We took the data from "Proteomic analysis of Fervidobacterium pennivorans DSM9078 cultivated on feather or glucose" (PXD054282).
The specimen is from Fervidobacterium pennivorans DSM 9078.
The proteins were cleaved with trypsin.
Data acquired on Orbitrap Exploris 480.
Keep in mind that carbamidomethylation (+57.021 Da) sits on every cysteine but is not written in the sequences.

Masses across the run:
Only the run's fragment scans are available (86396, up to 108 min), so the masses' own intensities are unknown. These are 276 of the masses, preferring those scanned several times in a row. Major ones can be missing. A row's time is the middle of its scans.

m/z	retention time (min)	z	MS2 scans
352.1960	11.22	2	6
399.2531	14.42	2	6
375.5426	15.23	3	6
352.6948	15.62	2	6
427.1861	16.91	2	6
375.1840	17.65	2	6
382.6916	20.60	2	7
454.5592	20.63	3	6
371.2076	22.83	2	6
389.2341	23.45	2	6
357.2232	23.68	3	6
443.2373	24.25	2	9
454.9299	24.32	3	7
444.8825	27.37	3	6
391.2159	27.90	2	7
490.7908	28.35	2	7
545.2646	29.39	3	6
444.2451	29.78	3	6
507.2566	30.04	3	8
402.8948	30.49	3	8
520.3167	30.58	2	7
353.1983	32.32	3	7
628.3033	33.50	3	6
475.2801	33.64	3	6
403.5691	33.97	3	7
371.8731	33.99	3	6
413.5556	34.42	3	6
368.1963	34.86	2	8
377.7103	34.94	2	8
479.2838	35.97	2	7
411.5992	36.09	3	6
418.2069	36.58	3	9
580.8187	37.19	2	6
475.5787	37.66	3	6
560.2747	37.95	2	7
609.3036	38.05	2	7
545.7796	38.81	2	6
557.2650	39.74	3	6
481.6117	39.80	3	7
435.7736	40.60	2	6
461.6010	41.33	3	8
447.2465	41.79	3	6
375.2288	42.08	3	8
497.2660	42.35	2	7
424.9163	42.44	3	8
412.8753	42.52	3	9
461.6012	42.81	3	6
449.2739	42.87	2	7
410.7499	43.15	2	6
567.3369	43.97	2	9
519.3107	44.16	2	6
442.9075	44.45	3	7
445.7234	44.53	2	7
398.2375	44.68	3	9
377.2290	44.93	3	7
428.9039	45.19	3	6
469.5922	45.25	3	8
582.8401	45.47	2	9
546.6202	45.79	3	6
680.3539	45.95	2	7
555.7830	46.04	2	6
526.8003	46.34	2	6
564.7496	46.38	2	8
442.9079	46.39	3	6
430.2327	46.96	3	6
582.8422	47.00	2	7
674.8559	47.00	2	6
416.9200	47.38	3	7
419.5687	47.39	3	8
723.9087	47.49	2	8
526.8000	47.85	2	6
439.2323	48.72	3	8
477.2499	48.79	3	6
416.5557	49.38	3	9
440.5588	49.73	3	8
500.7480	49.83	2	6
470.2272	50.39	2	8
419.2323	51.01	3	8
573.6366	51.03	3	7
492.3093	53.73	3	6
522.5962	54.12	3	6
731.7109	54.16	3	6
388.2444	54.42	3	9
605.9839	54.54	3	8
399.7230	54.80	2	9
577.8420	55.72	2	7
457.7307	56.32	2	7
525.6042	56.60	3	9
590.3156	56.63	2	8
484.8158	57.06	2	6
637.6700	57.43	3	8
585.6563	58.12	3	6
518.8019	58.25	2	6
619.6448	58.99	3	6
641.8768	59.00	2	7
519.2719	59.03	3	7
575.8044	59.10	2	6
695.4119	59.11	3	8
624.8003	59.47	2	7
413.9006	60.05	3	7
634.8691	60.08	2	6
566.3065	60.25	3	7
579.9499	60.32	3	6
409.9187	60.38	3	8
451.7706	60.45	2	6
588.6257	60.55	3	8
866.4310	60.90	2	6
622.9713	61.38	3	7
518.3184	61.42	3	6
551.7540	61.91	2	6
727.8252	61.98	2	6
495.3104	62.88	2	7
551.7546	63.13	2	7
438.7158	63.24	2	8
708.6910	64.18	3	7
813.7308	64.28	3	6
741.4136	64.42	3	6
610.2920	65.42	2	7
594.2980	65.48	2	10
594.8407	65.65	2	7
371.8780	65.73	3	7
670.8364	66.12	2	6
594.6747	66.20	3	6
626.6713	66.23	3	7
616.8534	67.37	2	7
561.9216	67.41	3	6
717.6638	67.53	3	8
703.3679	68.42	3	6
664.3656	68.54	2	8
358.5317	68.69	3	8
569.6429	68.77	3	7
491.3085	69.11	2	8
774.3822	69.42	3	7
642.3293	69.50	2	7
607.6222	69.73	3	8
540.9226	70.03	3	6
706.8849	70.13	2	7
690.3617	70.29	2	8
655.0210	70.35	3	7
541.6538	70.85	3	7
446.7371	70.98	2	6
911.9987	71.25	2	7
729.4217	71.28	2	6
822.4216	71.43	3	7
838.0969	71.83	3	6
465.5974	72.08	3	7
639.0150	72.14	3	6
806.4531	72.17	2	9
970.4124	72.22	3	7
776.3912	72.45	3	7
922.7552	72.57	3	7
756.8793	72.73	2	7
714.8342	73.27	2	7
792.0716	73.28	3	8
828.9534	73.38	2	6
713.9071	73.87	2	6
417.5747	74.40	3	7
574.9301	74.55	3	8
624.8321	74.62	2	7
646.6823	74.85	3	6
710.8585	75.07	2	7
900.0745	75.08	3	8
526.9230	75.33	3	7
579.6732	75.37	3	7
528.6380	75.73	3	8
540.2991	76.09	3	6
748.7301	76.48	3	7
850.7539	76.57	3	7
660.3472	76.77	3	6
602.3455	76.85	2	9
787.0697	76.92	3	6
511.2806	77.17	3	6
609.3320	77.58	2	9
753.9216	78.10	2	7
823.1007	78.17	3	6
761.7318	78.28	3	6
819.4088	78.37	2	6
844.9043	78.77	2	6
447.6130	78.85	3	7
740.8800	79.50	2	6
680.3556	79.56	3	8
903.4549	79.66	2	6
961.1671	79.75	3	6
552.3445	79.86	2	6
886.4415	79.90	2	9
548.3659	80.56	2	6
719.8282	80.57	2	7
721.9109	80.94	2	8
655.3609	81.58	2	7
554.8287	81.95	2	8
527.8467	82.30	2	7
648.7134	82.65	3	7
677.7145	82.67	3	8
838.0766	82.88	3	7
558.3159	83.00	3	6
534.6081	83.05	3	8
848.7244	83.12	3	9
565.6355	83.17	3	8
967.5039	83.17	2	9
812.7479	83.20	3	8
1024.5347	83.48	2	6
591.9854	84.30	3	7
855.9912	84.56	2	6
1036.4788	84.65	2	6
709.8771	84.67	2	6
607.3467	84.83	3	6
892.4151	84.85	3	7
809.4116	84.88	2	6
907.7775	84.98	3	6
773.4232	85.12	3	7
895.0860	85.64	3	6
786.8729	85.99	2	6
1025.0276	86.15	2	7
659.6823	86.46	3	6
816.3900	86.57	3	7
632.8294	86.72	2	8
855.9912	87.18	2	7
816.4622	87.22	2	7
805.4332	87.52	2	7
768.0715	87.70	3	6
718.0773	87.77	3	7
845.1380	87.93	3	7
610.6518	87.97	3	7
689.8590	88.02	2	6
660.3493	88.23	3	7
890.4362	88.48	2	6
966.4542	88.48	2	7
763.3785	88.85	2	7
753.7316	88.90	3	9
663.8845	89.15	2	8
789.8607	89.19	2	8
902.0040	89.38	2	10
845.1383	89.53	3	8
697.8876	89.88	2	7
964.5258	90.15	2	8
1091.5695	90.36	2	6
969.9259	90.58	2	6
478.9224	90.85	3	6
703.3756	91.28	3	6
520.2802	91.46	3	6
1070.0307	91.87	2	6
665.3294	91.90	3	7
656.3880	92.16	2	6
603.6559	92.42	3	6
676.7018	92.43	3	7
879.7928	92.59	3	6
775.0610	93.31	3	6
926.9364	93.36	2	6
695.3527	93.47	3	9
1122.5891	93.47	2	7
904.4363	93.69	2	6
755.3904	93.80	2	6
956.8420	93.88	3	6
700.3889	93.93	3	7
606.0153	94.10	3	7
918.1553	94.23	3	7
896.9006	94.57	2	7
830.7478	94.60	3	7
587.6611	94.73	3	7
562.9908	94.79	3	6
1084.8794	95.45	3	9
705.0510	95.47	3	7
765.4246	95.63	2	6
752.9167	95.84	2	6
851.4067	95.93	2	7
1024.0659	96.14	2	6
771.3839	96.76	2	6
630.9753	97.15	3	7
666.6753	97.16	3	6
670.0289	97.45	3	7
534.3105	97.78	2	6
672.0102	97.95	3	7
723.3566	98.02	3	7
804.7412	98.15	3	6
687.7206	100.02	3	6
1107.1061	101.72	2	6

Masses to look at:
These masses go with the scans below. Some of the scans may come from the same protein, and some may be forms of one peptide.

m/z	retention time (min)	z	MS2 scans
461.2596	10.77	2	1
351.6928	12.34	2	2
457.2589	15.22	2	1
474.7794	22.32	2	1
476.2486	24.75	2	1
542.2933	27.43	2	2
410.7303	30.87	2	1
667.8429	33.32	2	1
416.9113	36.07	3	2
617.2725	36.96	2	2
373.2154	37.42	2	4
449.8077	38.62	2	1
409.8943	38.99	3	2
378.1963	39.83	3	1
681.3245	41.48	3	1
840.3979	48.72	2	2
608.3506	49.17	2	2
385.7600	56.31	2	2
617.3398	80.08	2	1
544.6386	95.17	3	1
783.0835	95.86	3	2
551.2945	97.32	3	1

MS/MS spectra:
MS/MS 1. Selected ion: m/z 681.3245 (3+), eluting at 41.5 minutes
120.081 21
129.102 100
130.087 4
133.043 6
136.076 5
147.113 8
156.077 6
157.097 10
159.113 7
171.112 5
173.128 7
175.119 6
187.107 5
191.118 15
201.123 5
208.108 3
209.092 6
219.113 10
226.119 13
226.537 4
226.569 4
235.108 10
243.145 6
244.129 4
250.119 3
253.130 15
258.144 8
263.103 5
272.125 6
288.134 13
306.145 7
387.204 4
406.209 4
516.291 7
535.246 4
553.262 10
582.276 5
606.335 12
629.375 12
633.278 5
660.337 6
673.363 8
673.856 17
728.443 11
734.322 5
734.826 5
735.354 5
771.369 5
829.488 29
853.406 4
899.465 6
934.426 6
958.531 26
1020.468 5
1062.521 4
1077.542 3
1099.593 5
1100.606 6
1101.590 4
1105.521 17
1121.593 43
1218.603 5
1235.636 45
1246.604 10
First choice: AFSVAVTTCPNCGAPKQPH
Assignment confidence: 90%
Identified fragments:
156.077,y1
253.130,y2
606.335,y5
1105.521,y10
553.262,y10 2+
633.278,y11 2+
734.322,y13 2+
219.113,b2
306.145,b3
288.134,b3-H2O
387.204,b4-H2O
191.118,a2
226.119,internal GAP
258.144,internal SVA
120.081,immonium F
133.043,immonium C(cam)
734.826,y13 2+ isotope

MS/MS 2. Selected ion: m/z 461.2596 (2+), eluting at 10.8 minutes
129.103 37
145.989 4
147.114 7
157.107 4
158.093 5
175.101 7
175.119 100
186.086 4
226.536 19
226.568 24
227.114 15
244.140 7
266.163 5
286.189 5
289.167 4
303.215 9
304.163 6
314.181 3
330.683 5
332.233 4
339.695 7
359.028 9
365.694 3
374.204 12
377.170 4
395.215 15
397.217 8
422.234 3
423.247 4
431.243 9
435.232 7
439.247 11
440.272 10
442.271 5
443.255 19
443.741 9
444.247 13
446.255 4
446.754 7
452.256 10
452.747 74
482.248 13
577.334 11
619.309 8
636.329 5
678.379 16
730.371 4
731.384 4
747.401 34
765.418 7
First choice: SRTHHKR
Assignment confidence: 99%
Identified fragments:
175.119,y1
303.215,y2
440.272,y3
577.334,y4
289.167,y4 2+
678.379,y5
339.695,y5 2+
244.140,b2
482.248,b4
619.309,b5
747.401,b6
374.204,b6 2+
157.107,y1-H2O
158.093,y1-NH3
286.189,y2-NH3
423.247,y3-NH3
330.683,y5-H2O 2+
227.114,b2-NH3
730.371,b6-NH3
365.694,b6-NH3 2+
452.256,prec-H2O 2+
452.747,prec-NH3 2+
266.163,internal HK
395.215,internal RTH

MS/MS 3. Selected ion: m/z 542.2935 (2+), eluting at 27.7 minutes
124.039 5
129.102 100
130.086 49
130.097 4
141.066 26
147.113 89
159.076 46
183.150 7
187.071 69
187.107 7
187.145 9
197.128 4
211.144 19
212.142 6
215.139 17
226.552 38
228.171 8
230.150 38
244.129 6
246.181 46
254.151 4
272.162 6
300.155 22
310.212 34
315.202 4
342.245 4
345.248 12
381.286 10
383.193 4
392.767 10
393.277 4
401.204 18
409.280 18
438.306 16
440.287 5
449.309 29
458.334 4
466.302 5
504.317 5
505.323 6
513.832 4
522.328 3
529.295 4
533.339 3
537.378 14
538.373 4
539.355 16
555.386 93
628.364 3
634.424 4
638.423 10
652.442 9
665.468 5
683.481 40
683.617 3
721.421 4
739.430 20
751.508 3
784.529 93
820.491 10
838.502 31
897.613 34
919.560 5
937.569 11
First choice: unknown

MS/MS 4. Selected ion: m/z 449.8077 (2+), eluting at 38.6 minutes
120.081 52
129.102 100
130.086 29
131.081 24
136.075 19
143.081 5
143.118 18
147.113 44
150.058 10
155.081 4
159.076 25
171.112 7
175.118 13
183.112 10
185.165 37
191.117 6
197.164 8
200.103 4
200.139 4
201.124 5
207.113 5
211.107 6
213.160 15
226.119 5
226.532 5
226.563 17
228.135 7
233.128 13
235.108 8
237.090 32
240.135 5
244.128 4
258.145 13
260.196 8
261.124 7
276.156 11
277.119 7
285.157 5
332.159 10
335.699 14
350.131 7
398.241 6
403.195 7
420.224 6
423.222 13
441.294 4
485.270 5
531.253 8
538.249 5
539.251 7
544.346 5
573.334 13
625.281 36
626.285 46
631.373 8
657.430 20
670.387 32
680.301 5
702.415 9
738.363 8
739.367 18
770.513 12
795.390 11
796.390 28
First choice: KILNGLLK
Assignment confidence: 90%
Identified fragments:
147.113,y1
260.196,y2
544.346,y5
657.430,y6
770.513,y7
129.102,y1-H2O
130.086,y1-NH3
441.294,prec-NH3 2+
Likely co-fragmented peptide: TGISDFEK/2 at m/z 448.72, with b2 159.076, y2 276.156, y3 423.222, y4 538.249, y5 625.281, y6 738.363, y7 795.390

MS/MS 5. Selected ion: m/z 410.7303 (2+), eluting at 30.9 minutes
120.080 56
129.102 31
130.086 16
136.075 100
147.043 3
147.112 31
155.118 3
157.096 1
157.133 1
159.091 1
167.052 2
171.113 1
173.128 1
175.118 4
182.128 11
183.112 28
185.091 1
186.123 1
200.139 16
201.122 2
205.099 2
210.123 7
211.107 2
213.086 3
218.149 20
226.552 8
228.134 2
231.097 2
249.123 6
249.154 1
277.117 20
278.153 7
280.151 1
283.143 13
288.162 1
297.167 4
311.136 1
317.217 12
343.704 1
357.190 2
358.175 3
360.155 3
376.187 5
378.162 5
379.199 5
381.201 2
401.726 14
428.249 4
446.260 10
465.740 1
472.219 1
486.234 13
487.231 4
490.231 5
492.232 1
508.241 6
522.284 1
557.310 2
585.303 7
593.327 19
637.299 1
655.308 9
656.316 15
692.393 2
First choice: QVFEVAK
Assignment confidence: 99%
Identified fragments:
147.112,y1
218.149,y2
317.217,y3
446.260,y4
593.327,y5
297.167,y5 2+
692.393,y6
228.134,b2
129.102,y1-H2O
130.086,y1-NH3
201.122,y2-NH3
428.249,y4-H2O
288.162,y5-H2O 2+
210.123,b2-H2O
211.107,b2-NH3
357.190,b3-H2O
358.175,b3-NH3
486.234,b4-H2O
585.303,b5-H2O
200.139,a2
401.726,prec-H2O 2+
171.113,internal VA
249.123,internal FE-CO
277.117,internal FE
376.187,internal VFE
120.080,immonium F

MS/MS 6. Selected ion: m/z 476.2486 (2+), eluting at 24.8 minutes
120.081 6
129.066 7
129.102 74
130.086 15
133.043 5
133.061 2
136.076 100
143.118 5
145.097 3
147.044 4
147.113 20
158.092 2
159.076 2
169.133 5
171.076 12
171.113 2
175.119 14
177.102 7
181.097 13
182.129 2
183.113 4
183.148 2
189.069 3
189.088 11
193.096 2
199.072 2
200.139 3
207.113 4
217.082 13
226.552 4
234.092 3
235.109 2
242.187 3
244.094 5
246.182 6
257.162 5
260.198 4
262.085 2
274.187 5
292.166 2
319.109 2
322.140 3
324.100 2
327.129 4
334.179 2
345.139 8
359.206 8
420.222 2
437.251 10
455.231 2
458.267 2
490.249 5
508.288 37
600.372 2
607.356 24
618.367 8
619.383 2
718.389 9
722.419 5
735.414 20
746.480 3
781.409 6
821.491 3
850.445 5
First choice: TDQVAYVR
Assignment confidence: 99%
Identified fragments:
175.119,y1
274.187,y2
437.251,y3
508.288,y4
607.356,y5
735.414,y6
850.445,y7
217.082,b2
345.139,b3
158.092,y1-NH3
257.162,y2-NH3
420.222,y3-NH3
718.389,y6-NH3
199.072,b2-H2O
327.129,b3-H2O
189.088,a2
143.118,internal VA-CO
171.113,internal VA
207.113,internal AY-CO
235.109,internal AY
244.094,internal DQ
334.179,internal VAY
136.076,immonium Y

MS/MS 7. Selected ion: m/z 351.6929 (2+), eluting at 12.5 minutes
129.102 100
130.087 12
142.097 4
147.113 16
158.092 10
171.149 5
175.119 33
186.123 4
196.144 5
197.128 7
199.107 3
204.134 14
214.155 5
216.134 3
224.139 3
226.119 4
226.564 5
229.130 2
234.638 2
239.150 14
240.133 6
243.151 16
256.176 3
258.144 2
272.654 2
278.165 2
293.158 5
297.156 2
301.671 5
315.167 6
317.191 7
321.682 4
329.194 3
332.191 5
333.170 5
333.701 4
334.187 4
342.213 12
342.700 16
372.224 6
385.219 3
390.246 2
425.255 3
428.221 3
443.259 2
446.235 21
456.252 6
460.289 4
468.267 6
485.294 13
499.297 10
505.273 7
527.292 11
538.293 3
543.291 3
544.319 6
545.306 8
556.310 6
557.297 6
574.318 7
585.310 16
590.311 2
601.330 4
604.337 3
First choice: TAPTGAGK
Assignment confidence: 85%
Identified fragments:
147.113,y1
204.134,y2
332.191,y4
601.330,y7
129.102,y1-H2O
130.087,y1-NH3
186.123,y2-H2O
258.144,y3-NH3
315.167,y4-NH3

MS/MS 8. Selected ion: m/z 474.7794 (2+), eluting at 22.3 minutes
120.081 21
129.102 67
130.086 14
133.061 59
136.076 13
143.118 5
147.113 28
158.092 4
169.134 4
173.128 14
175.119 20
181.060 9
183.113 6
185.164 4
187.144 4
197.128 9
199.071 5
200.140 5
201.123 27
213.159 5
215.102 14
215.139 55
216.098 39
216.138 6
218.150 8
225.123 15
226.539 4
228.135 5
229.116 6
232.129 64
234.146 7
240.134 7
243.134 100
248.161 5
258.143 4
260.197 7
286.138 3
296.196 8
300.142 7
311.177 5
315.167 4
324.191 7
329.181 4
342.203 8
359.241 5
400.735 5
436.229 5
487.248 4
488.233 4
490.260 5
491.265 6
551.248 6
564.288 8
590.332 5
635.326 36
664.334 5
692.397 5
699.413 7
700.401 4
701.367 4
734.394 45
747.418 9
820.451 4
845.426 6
Compared with scan 5, this peptide measures about 128.10 Da heavier. Recurring here: that scan's y1, y2 and y6.
First choice: KQVFEVAK
Assignment confidence: 90%
Identified fragments:
147.113,y1
218.150,y2
692.397,y6
820.451,y7
129.102,y1-H2O
130.086,y1-NH3
200.140,y2-H2O
201.123,y2-NH3
240.134,b2-NH3
120.081,immonium F

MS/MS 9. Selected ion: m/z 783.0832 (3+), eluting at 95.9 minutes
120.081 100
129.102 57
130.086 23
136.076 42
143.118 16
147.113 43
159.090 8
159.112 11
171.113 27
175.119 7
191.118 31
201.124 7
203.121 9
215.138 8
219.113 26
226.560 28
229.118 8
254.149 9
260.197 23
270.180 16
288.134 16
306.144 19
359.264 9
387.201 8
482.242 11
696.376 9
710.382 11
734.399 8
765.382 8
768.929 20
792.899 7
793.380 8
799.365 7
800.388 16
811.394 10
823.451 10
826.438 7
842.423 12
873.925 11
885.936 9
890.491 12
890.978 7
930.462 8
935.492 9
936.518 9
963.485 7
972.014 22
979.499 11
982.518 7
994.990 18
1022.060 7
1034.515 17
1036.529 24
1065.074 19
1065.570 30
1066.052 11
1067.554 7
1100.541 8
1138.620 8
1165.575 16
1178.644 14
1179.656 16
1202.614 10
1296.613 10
First choice: FASVYKDFREIDQFIEVIK
Assignment confidence: 99%
Identified fragments:
147.113,y1
260.197,y2
359.264,y3
768.929,y12 2+
826.438,y13 2+
890.491,y14 2+
972.014,y15 2+
1065.074,y17 2+
710.382,y17 3+
219.113,b2
306.144,b3
696.376,b6
811.394,b7
800.388,b13 2+
873.925,b14 2+
930.462,b15 2+
994.990,b16 2+
129.102,y1-H2O
130.086,y1-NH3
288.134,b3-H2O
387.201,b4-H2O
793.380,b7-H2O
191.118,a2
201.124,internal ID-CO
229.118,internal ID
120.081,immonium F
136.076,immonium Y
1065.570,y17 2+ isotope

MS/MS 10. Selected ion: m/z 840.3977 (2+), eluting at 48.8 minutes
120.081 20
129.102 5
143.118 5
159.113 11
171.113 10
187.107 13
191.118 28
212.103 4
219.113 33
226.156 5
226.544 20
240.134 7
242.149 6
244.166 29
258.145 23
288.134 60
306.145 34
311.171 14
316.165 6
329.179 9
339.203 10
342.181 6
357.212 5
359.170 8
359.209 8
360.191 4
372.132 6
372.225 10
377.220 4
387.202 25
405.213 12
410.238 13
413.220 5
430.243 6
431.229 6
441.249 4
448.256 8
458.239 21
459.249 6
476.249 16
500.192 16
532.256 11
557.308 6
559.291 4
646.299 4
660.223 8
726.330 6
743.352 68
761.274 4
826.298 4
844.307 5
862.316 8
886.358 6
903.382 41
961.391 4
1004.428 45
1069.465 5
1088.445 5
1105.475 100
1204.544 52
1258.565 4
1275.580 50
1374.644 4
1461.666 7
Against scan 1, the neutral mass is about 362.17 Da lighter. Recurring here: scan 1's b2 and b3. Shifted by that mass: scan 1's y5 to 244.166 (y2 here), y10 to 743.352 (y7 here).
First choice: AFSVAVTTCPNCGAPK
Assignment confidence: 99%
Identified fragments:
244.166,y2
372.225,y4
532.256,y5
646.299,y6
743.352,y7
903.382,y8
1004.428,y9
1105.475,y10
1204.544,y11
1275.580,y12
1374.644,y13
219.113,b2
306.145,b3
405.213,b4
476.249,b5
129.102,y1-H2O
226.156,y2-H2O
726.330,y7-NH3
886.358,y8-NH3
1088.445,y10-NH3
1258.565,y12-NH3
288.134,b3-H2O
387.202,b4-H2O
458.239,b5-H2O
557.308,b6-H2O
191.118,a2
377.220,a4
448.256,a5
143.118,internal VA-CO
159.113,internal SV-CO
171.113,internal VA
187.107,internal SV
212.103,internal PN
240.134,internal SVA-H2O
258.145,internal SVA
357.212,internal SVAV
372.132,internal CPN
500.192,internal PNCGA
120.081,immonium F

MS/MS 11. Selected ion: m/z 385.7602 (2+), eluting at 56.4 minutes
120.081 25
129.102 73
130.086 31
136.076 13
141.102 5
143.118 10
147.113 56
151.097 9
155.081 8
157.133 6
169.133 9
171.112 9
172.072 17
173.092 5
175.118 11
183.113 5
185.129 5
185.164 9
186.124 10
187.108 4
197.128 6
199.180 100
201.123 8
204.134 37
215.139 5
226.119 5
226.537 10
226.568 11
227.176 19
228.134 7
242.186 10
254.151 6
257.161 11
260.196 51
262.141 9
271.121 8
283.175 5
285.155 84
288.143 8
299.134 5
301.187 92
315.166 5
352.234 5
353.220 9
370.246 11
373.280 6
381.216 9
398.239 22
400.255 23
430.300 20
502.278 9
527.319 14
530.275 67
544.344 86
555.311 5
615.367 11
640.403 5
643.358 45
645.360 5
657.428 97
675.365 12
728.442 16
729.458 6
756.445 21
Against scan 4, this peptide measures about 128.10 Da lighter. The peaks in common include that scan's y1, y2, y5 and y6.
First choice: ILNGLLK
Assignment confidence: 99%
Identified fragments:
147.113,y1
260.196,y2
373.280,y3
430.300,y4
544.344,y5
657.428,y6
227.176,b2
398.239,b4
129.102,y1-H2O
130.086,y1-NH3
242.186,y2-H2O
527.319,y5-NH3
640.403,y6-NH3
381.216,b4-NH3
199.180,a2
370.246,a4
285.155,internal LNG

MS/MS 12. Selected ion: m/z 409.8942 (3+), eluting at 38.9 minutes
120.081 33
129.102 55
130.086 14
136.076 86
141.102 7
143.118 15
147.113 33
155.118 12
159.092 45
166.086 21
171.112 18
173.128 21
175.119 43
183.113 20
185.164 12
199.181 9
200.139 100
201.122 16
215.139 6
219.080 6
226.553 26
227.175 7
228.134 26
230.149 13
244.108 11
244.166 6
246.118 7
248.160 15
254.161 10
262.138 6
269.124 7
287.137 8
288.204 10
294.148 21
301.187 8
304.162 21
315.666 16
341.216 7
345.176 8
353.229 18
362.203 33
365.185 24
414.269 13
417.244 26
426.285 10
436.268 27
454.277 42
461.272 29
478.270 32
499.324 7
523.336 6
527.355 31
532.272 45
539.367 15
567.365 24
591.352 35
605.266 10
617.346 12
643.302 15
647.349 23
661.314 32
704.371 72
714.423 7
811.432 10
First choice: RPVTLEDIER
Assignment confidence: 99%
Identified fragments:
175.119,y1
304.162,y2
417.244,y3
532.272,y4
661.314,y5
254.161,b2
353.229,b3
454.277,b4
567.365,b5
811.432,b7
287.137,y2-NH3
643.302,y5-H2O
436.268,b4-H2O
426.285,a4
539.367,a5
Likely co-fragmented peptide: NLLLAM(ox)K/2 at m/z 409.74, with y1 147.113, b2 228.134, y2 294.148, b3 341.216, y3 365.185, y4 478.270, y5 591.352

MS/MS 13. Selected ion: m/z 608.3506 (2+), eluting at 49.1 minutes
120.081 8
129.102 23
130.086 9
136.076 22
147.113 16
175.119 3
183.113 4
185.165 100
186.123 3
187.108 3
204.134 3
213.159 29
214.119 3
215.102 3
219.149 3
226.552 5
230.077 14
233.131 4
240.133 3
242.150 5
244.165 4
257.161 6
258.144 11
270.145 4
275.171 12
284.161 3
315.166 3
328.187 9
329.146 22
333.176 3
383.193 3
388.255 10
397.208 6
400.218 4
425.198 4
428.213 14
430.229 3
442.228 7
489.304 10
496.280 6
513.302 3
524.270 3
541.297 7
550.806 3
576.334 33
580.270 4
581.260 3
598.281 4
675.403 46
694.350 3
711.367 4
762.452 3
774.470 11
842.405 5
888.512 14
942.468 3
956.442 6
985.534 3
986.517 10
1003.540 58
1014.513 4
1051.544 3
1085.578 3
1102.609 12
First choice: IVDNVVSTLQK
Assignment confidence: 99%
Identified fragments:
147.113,y1
275.171,y2
388.255,y3
489.304,y4
576.334,y5
675.403,y6
774.470,y7
888.512,y8
1003.540,y9
1102.609,y10
213.159,b2
328.187,b3
442.228,b4
541.297,b5
129.102,y1-H2O
130.086,y1-NH3
257.161,y2-H2O
258.144,y2-NH3
985.534,y9-H2O
986.517,y9-NH3
1085.578,y10-NH3
425.198,b4-NH3
524.270,b5-NH3
185.165,a2
513.302,a5
186.123,internal NV-CO
187.108,internal VS
214.119,internal NV
215.102,internal VD
230.077,internal DN
242.150,internal LQ
329.146,internal VDN
400.218,internal NVVS
428.213,internal VDNV
430.229,internal STLQ

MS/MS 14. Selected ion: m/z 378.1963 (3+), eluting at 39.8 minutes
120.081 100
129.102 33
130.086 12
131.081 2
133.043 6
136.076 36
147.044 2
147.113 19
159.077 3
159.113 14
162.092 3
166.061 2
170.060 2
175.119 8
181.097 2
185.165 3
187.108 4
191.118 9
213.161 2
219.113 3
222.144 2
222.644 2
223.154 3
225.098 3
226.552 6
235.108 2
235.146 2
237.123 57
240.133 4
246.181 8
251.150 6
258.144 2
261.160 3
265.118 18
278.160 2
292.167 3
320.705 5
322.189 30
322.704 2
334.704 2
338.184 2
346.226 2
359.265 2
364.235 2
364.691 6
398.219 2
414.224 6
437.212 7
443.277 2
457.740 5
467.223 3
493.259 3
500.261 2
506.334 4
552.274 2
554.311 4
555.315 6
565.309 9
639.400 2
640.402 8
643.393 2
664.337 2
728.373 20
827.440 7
Compared with scan 9, the neutral mass is about 1214.66 Da lighter. The peaks in common include that scan's b2. Moved by the same mass, divided by the ion's charge: scan 9's y15 2+ to 364.691 (y5 2+ here), y17 2+ to 457.740 (y7 2+ here).
First choice: FASVYKDFR
Assignment confidence: 99%
Identified fragments:
175.119,y1
322.189,y2
437.212,y3
565.309,y4
728.373,y5
364.691,y5 2+
827.440,y6
414.224,y6 2+
457.740,y7 2+
493.259,y8 2+
219.113,b2
191.118,a2
131.081,internal AS-CO
159.077,internal AS
159.113,internal SV-CO
187.108,internal SV
240.133,internal ASV-H2O
258.144,internal ASV
292.167,internal YK
120.081,immonium F
136.076,immonium Y

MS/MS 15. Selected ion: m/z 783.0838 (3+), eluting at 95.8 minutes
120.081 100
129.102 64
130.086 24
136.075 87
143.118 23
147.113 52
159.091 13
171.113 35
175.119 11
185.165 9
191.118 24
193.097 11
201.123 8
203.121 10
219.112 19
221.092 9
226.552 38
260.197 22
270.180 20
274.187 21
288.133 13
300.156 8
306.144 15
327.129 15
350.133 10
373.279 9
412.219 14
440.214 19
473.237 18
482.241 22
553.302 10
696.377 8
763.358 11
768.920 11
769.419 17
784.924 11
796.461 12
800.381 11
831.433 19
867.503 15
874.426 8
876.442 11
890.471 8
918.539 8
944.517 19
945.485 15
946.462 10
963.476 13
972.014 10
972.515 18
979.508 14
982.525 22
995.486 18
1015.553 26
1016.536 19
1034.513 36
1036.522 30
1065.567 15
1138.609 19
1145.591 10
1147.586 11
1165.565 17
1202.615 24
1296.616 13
Same precursor as scan 9 and at about the same time. Recurring here: that scan's b3, b6, b13 2+, y1, y2, y12 2+, y14 2+ and y15 2+.
First choice: FASVYKDFREIDQFIEVIK
Assignment confidence: 99%
Identified fragments:
147.113,y1
260.197,y2
768.920,y12 2+
890.471,y14 2+
972.014,y15 2+
219.112,b2
306.144,b3
696.377,b6
800.381,b13 2+
129.102,y1-H2O
130.086,y1-NH3
288.133,b3-H2O
191.118,a2
120.081,immonium F
136.075,immonium Y
769.419,y12 2+ isotope
972.515,y15 2+ isotope

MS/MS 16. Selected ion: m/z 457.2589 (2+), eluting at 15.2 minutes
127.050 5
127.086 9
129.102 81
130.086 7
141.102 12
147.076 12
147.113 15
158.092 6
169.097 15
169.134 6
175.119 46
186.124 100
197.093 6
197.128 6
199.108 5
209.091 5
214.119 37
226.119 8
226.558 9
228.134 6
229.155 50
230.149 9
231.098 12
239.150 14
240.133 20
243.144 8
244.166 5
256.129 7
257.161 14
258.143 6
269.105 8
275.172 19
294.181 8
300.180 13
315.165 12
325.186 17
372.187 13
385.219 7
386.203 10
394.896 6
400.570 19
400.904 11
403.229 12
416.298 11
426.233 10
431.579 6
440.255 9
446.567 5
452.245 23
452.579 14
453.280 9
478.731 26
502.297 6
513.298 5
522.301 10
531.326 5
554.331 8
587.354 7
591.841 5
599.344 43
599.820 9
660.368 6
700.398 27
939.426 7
First choice: KDAGGIQPK
Assignment confidence: 90%
Identified fragments:
147.113,y1
244.166,y2
599.344,y6
300.180,y6 2+
315.165,b3
372.187,b4
129.102,y1-H2O
130.086,y1-NH3
226.119,b2-H2O

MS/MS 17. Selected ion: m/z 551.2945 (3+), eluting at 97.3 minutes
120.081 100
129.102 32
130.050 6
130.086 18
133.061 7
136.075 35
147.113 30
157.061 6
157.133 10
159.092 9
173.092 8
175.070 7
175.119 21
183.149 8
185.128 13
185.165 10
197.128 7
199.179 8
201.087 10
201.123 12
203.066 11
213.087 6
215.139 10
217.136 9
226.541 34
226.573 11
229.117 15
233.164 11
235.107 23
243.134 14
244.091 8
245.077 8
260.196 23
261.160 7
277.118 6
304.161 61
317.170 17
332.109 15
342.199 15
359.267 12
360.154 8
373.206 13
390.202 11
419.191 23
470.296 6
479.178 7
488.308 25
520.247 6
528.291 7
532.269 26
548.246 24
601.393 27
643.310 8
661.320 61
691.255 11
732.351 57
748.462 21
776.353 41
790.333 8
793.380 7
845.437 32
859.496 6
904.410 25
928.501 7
Against scan 9, this peptide measures about 695.37 Da lighter. Recurring here: that scan's y1, y2 and y3.
First choice: DFREIDQFIEVIK
Assignment confidence: 99%
Identified fragments:
147.113,y1
260.196,y2
359.267,y3
488.308,y4
601.393,y5
748.462,y6
548.246,b4
661.320,b5
776.353,b6
904.410,b7
129.102,y1-H2O
130.086,y1-NH3
470.296,y4-H2O
859.496,y7-NH3
643.310,b5-H2O
235.107,a2
520.247,a4
390.202,internal FIE
120.081,immonium F

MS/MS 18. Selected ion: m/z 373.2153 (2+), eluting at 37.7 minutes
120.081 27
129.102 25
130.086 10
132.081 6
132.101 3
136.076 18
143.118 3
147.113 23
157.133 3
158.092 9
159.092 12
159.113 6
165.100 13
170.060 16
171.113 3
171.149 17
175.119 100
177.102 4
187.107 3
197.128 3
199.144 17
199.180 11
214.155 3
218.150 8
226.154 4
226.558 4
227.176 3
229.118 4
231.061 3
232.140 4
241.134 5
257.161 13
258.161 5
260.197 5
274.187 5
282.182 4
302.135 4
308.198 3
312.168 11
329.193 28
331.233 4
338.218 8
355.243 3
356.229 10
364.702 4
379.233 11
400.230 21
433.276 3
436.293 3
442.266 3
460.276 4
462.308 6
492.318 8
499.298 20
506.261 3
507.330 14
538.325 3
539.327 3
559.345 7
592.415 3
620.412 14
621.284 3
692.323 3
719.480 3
First choice: none found
Several fragments fit a peptide of similar m/z: KPPLAIVAPGR/3 at m/z 373.57, with y1 175.119, b2 226.154, y2 232.140, y3 329.193, y4 400.230, b4 436.293, y5 499.298, b5 507.330, b6 620.412, b7 719.480

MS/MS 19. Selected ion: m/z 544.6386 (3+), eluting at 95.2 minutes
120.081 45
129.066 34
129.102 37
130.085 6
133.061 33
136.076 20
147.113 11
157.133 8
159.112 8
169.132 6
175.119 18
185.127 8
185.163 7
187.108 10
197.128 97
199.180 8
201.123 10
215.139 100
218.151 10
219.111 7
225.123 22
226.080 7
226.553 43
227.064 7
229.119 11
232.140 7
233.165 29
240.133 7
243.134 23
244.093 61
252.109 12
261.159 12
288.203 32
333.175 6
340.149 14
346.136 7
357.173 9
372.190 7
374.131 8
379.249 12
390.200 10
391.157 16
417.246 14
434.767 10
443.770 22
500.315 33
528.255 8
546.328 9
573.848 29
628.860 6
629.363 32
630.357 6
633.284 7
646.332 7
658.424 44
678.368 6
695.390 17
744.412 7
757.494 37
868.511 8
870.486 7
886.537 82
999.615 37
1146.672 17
First choice: EIDQFIEVIKELR
Assignment confidence: 99%
Identified fragments:
175.119,y1
288.203,y2
417.246,y3
658.424,y5
757.494,y6
379.249,y6 2+
886.537,y7
443.770,y7 2+
999.615,y8
500.315,y8 2+
573.848,y9 2+
695.390,y11 2+
243.134,b2
633.284,b5
434.767,y7-H2O 2+
629.363,y10-NH3 2+
225.123,b2-H2O
340.149,b3-H2O
215.139,a2
201.123,internal ID-CO
229.119,internal ID
233.165,internal FI-CO
244.093,internal DQ
261.159,internal FI
372.190,internal FIE-H2O
390.200,internal FIE
120.081,immonium F

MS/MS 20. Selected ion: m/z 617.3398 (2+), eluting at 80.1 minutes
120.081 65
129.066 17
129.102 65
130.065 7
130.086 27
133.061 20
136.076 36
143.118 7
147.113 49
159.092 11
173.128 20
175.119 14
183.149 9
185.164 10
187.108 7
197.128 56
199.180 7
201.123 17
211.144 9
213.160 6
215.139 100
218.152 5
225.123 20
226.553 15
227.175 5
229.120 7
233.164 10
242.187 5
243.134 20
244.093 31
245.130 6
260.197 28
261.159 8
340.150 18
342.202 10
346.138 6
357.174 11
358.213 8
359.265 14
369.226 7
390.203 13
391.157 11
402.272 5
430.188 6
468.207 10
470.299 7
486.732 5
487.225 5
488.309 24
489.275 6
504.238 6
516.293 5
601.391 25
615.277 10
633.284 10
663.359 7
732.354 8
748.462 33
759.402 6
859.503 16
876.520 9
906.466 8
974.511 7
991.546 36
Relative to scan 19, the neutral mass is about 398.23 Da lighter. The peaks in common include that scan's b2 and b5. Moved by the same mass: scan 19's y5 to 260.197 (y2 here), y6 to 359.265 (y3 here), y7 to 488.309 (y4 here), y8 to 601.391 (y5 here).
First choice: EIDQFIEVIK
Assignment confidence: 99%
Identified fragments:
147.113,y1
260.197,y2
359.265,y3
488.309,y4
601.391,y5
748.462,y6
876.520,y7
991.546,y8
243.134,b2
633.284,b5
129.102,y1-H2O
130.086,y1-NH3
242.187,y2-H2O
470.299,y4-H2O
974.511,y8-NH3
225.123,b2-H2O
340.150,b3-H2O
468.207,b4-H2O
615.277,b5-H2O
215.139,a2
185.164,internal VI-CO
201.123,internal ID-CO
213.160,internal VI
229.120,internal ID
233.164,internal FI-CO
244.093,internal DQ
261.159,internal FI
342.202,internal IEV
357.174,internal IDQ
390.203,internal FIE
120.081,immonium F

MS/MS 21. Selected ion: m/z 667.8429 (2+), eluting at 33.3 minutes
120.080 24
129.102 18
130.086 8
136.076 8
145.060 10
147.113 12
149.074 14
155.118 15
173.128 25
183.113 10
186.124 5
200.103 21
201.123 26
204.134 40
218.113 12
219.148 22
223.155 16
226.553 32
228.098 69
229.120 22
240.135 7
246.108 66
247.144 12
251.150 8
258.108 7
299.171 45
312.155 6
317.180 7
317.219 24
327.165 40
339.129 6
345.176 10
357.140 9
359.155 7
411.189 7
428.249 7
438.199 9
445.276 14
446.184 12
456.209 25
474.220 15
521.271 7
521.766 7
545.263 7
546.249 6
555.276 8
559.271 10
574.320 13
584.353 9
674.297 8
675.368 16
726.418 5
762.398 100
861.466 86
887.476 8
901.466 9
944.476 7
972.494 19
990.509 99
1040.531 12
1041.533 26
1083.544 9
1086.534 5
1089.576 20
First choice: SGTVEVSTEQIGK
Assignment confidence: 99%
Identified fragments:
147.113,y1
204.134,y2
317.219,y3
445.276,y4
574.320,y5
675.368,y6
762.398,y7
861.466,y8
990.509,y9
1089.576,y10
145.060,b2
246.108,b3
345.176,b4
474.220,b5
129.102,y1-H2O
130.086,y1-NH3
186.124,y2-H2O
428.249,y4-NH3
972.494,y9-H2O
228.098,b3-H2O
327.165,b4-H2O
456.209,b5-H2O
555.276,b6-H2O
218.113,a3
317.180,a4
173.128,internal TV-CO
183.113,internal TV-H2O
201.123,internal TV
229.120,internal VE
258.108,internal EQ
299.171,internal QIG
359.155,internal TEQ
446.184,internal STEQ

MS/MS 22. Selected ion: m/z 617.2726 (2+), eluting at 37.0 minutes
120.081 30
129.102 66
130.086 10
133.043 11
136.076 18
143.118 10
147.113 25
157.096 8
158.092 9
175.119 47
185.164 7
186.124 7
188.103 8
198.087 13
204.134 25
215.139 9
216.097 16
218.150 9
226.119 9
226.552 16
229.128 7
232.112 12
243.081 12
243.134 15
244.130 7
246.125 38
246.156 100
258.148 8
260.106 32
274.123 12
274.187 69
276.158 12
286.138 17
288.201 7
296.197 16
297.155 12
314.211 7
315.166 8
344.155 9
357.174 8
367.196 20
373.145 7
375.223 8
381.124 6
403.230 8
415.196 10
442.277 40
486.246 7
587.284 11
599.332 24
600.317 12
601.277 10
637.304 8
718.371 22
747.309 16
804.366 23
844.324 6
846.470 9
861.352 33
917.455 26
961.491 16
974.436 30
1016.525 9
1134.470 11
First choice: VCLNCGYYGK
Assignment confidence: 99%
Identified fragments:
147.113,y1
204.134,y2
367.196,y3
587.284,y5
747.309,y6
861.352,y7
974.436,y8
1134.470,y9
260.106,b2
129.102,y1-H2O
130.086,y1-NH3
186.124,y2-H2O
844.324,y7-NH3
232.112,a2
381.124,internal CGY
133.043,immonium C(cam)
136.076,immonium Y

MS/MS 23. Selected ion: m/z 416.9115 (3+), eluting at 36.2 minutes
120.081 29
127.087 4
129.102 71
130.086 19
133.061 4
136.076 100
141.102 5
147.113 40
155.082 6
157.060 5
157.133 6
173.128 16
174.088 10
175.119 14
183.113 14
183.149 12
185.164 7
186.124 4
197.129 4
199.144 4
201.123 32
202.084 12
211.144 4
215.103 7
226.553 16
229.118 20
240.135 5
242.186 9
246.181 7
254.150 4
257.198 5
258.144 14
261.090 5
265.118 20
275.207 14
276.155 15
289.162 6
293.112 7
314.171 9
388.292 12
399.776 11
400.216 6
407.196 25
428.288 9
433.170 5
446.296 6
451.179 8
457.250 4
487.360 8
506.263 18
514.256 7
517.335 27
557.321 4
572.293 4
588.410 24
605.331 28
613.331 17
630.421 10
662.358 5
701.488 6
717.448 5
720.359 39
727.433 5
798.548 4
First choice: YETGPITVIKK
Assignment confidence: 99%
Identified fragments:
147.113,y1
275.207,y2
388.292,y3
487.360,y4
588.410,y5
701.488,y6
798.548,y7
399.776,y7 2+
428.288,y8 2+
293.112,b2
451.179,b4
129.102,y1-H2O
130.086,y1-NH3
257.198,y2-H2O
433.170,b4-H2O
265.118,a2
136.076,immonium Y
Likely co-fragmented peptide: LDVVMEK/2 at m/z 417.23, with b2 229.118, y2 276.155, y3 407.196, y4 506.263, y5 605.331, y6 720.359

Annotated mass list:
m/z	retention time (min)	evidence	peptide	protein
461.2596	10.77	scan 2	SRTHHKR	rpmF
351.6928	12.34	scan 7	TAPTGAGK	cas3
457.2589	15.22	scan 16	KDAGGIQPK	cas3
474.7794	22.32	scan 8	KQVFEVAK	rpmF
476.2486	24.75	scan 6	TDQVAYVR	nrdR
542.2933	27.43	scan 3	unknown	-
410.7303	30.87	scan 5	QVFEVAK	rpmF
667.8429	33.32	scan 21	SGTVEVSTEQIGK	nrdR
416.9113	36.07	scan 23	YETGPITVIKK	nrdR
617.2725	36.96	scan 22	VCLNCGYYGK	rpmF
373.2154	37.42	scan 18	unknown	-
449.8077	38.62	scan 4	KILNGLLK	nrdR
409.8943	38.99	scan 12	RPVTLEDIER	nrdR
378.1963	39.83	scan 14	FASVYKDFR	nrdR
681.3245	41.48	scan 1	AFSVAVTTCPNCGAPKQPH	rpmF
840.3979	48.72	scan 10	AFSVAVTTCPNCGAPK	rpmF
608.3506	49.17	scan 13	IVDNVVSTLQK	nrdR
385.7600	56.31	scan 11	ILNGLLK	nrdR
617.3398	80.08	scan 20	EIDQFIEVIK	nrdR
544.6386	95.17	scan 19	EIDQFIEVIKELR	nrdR
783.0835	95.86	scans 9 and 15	FASVYKDFREIDQFIEVIK	nrdR
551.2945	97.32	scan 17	DFREIDQFIEVIK	nrdR

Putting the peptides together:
- Scans 1, 2, 5, 8, 10 and 22: 6 peptides of Large ribosomal subunit protein bL32 (rpmF, H9UCB4). These scans cover residues 11-17, 23-41 and 43-60 of its 60 residues.
- Scans 4, 6, 9, 11, 12, 13, 14, 15, 17, 19, 20, 21 and 23: 12 peptides of Transcriptional repressor NrdR (nrdR, H9UDE9). These scans cover residues 44-54, 65-72, 77-110 and 119-148 of its 156 residues.
- Scans 7 and 16: 2 peptides of CRISPR-associated helicase Cas3 (cas3, A0A7C4RZ59). These scans cover residues 225-233 and 288-295 of its 805 residues.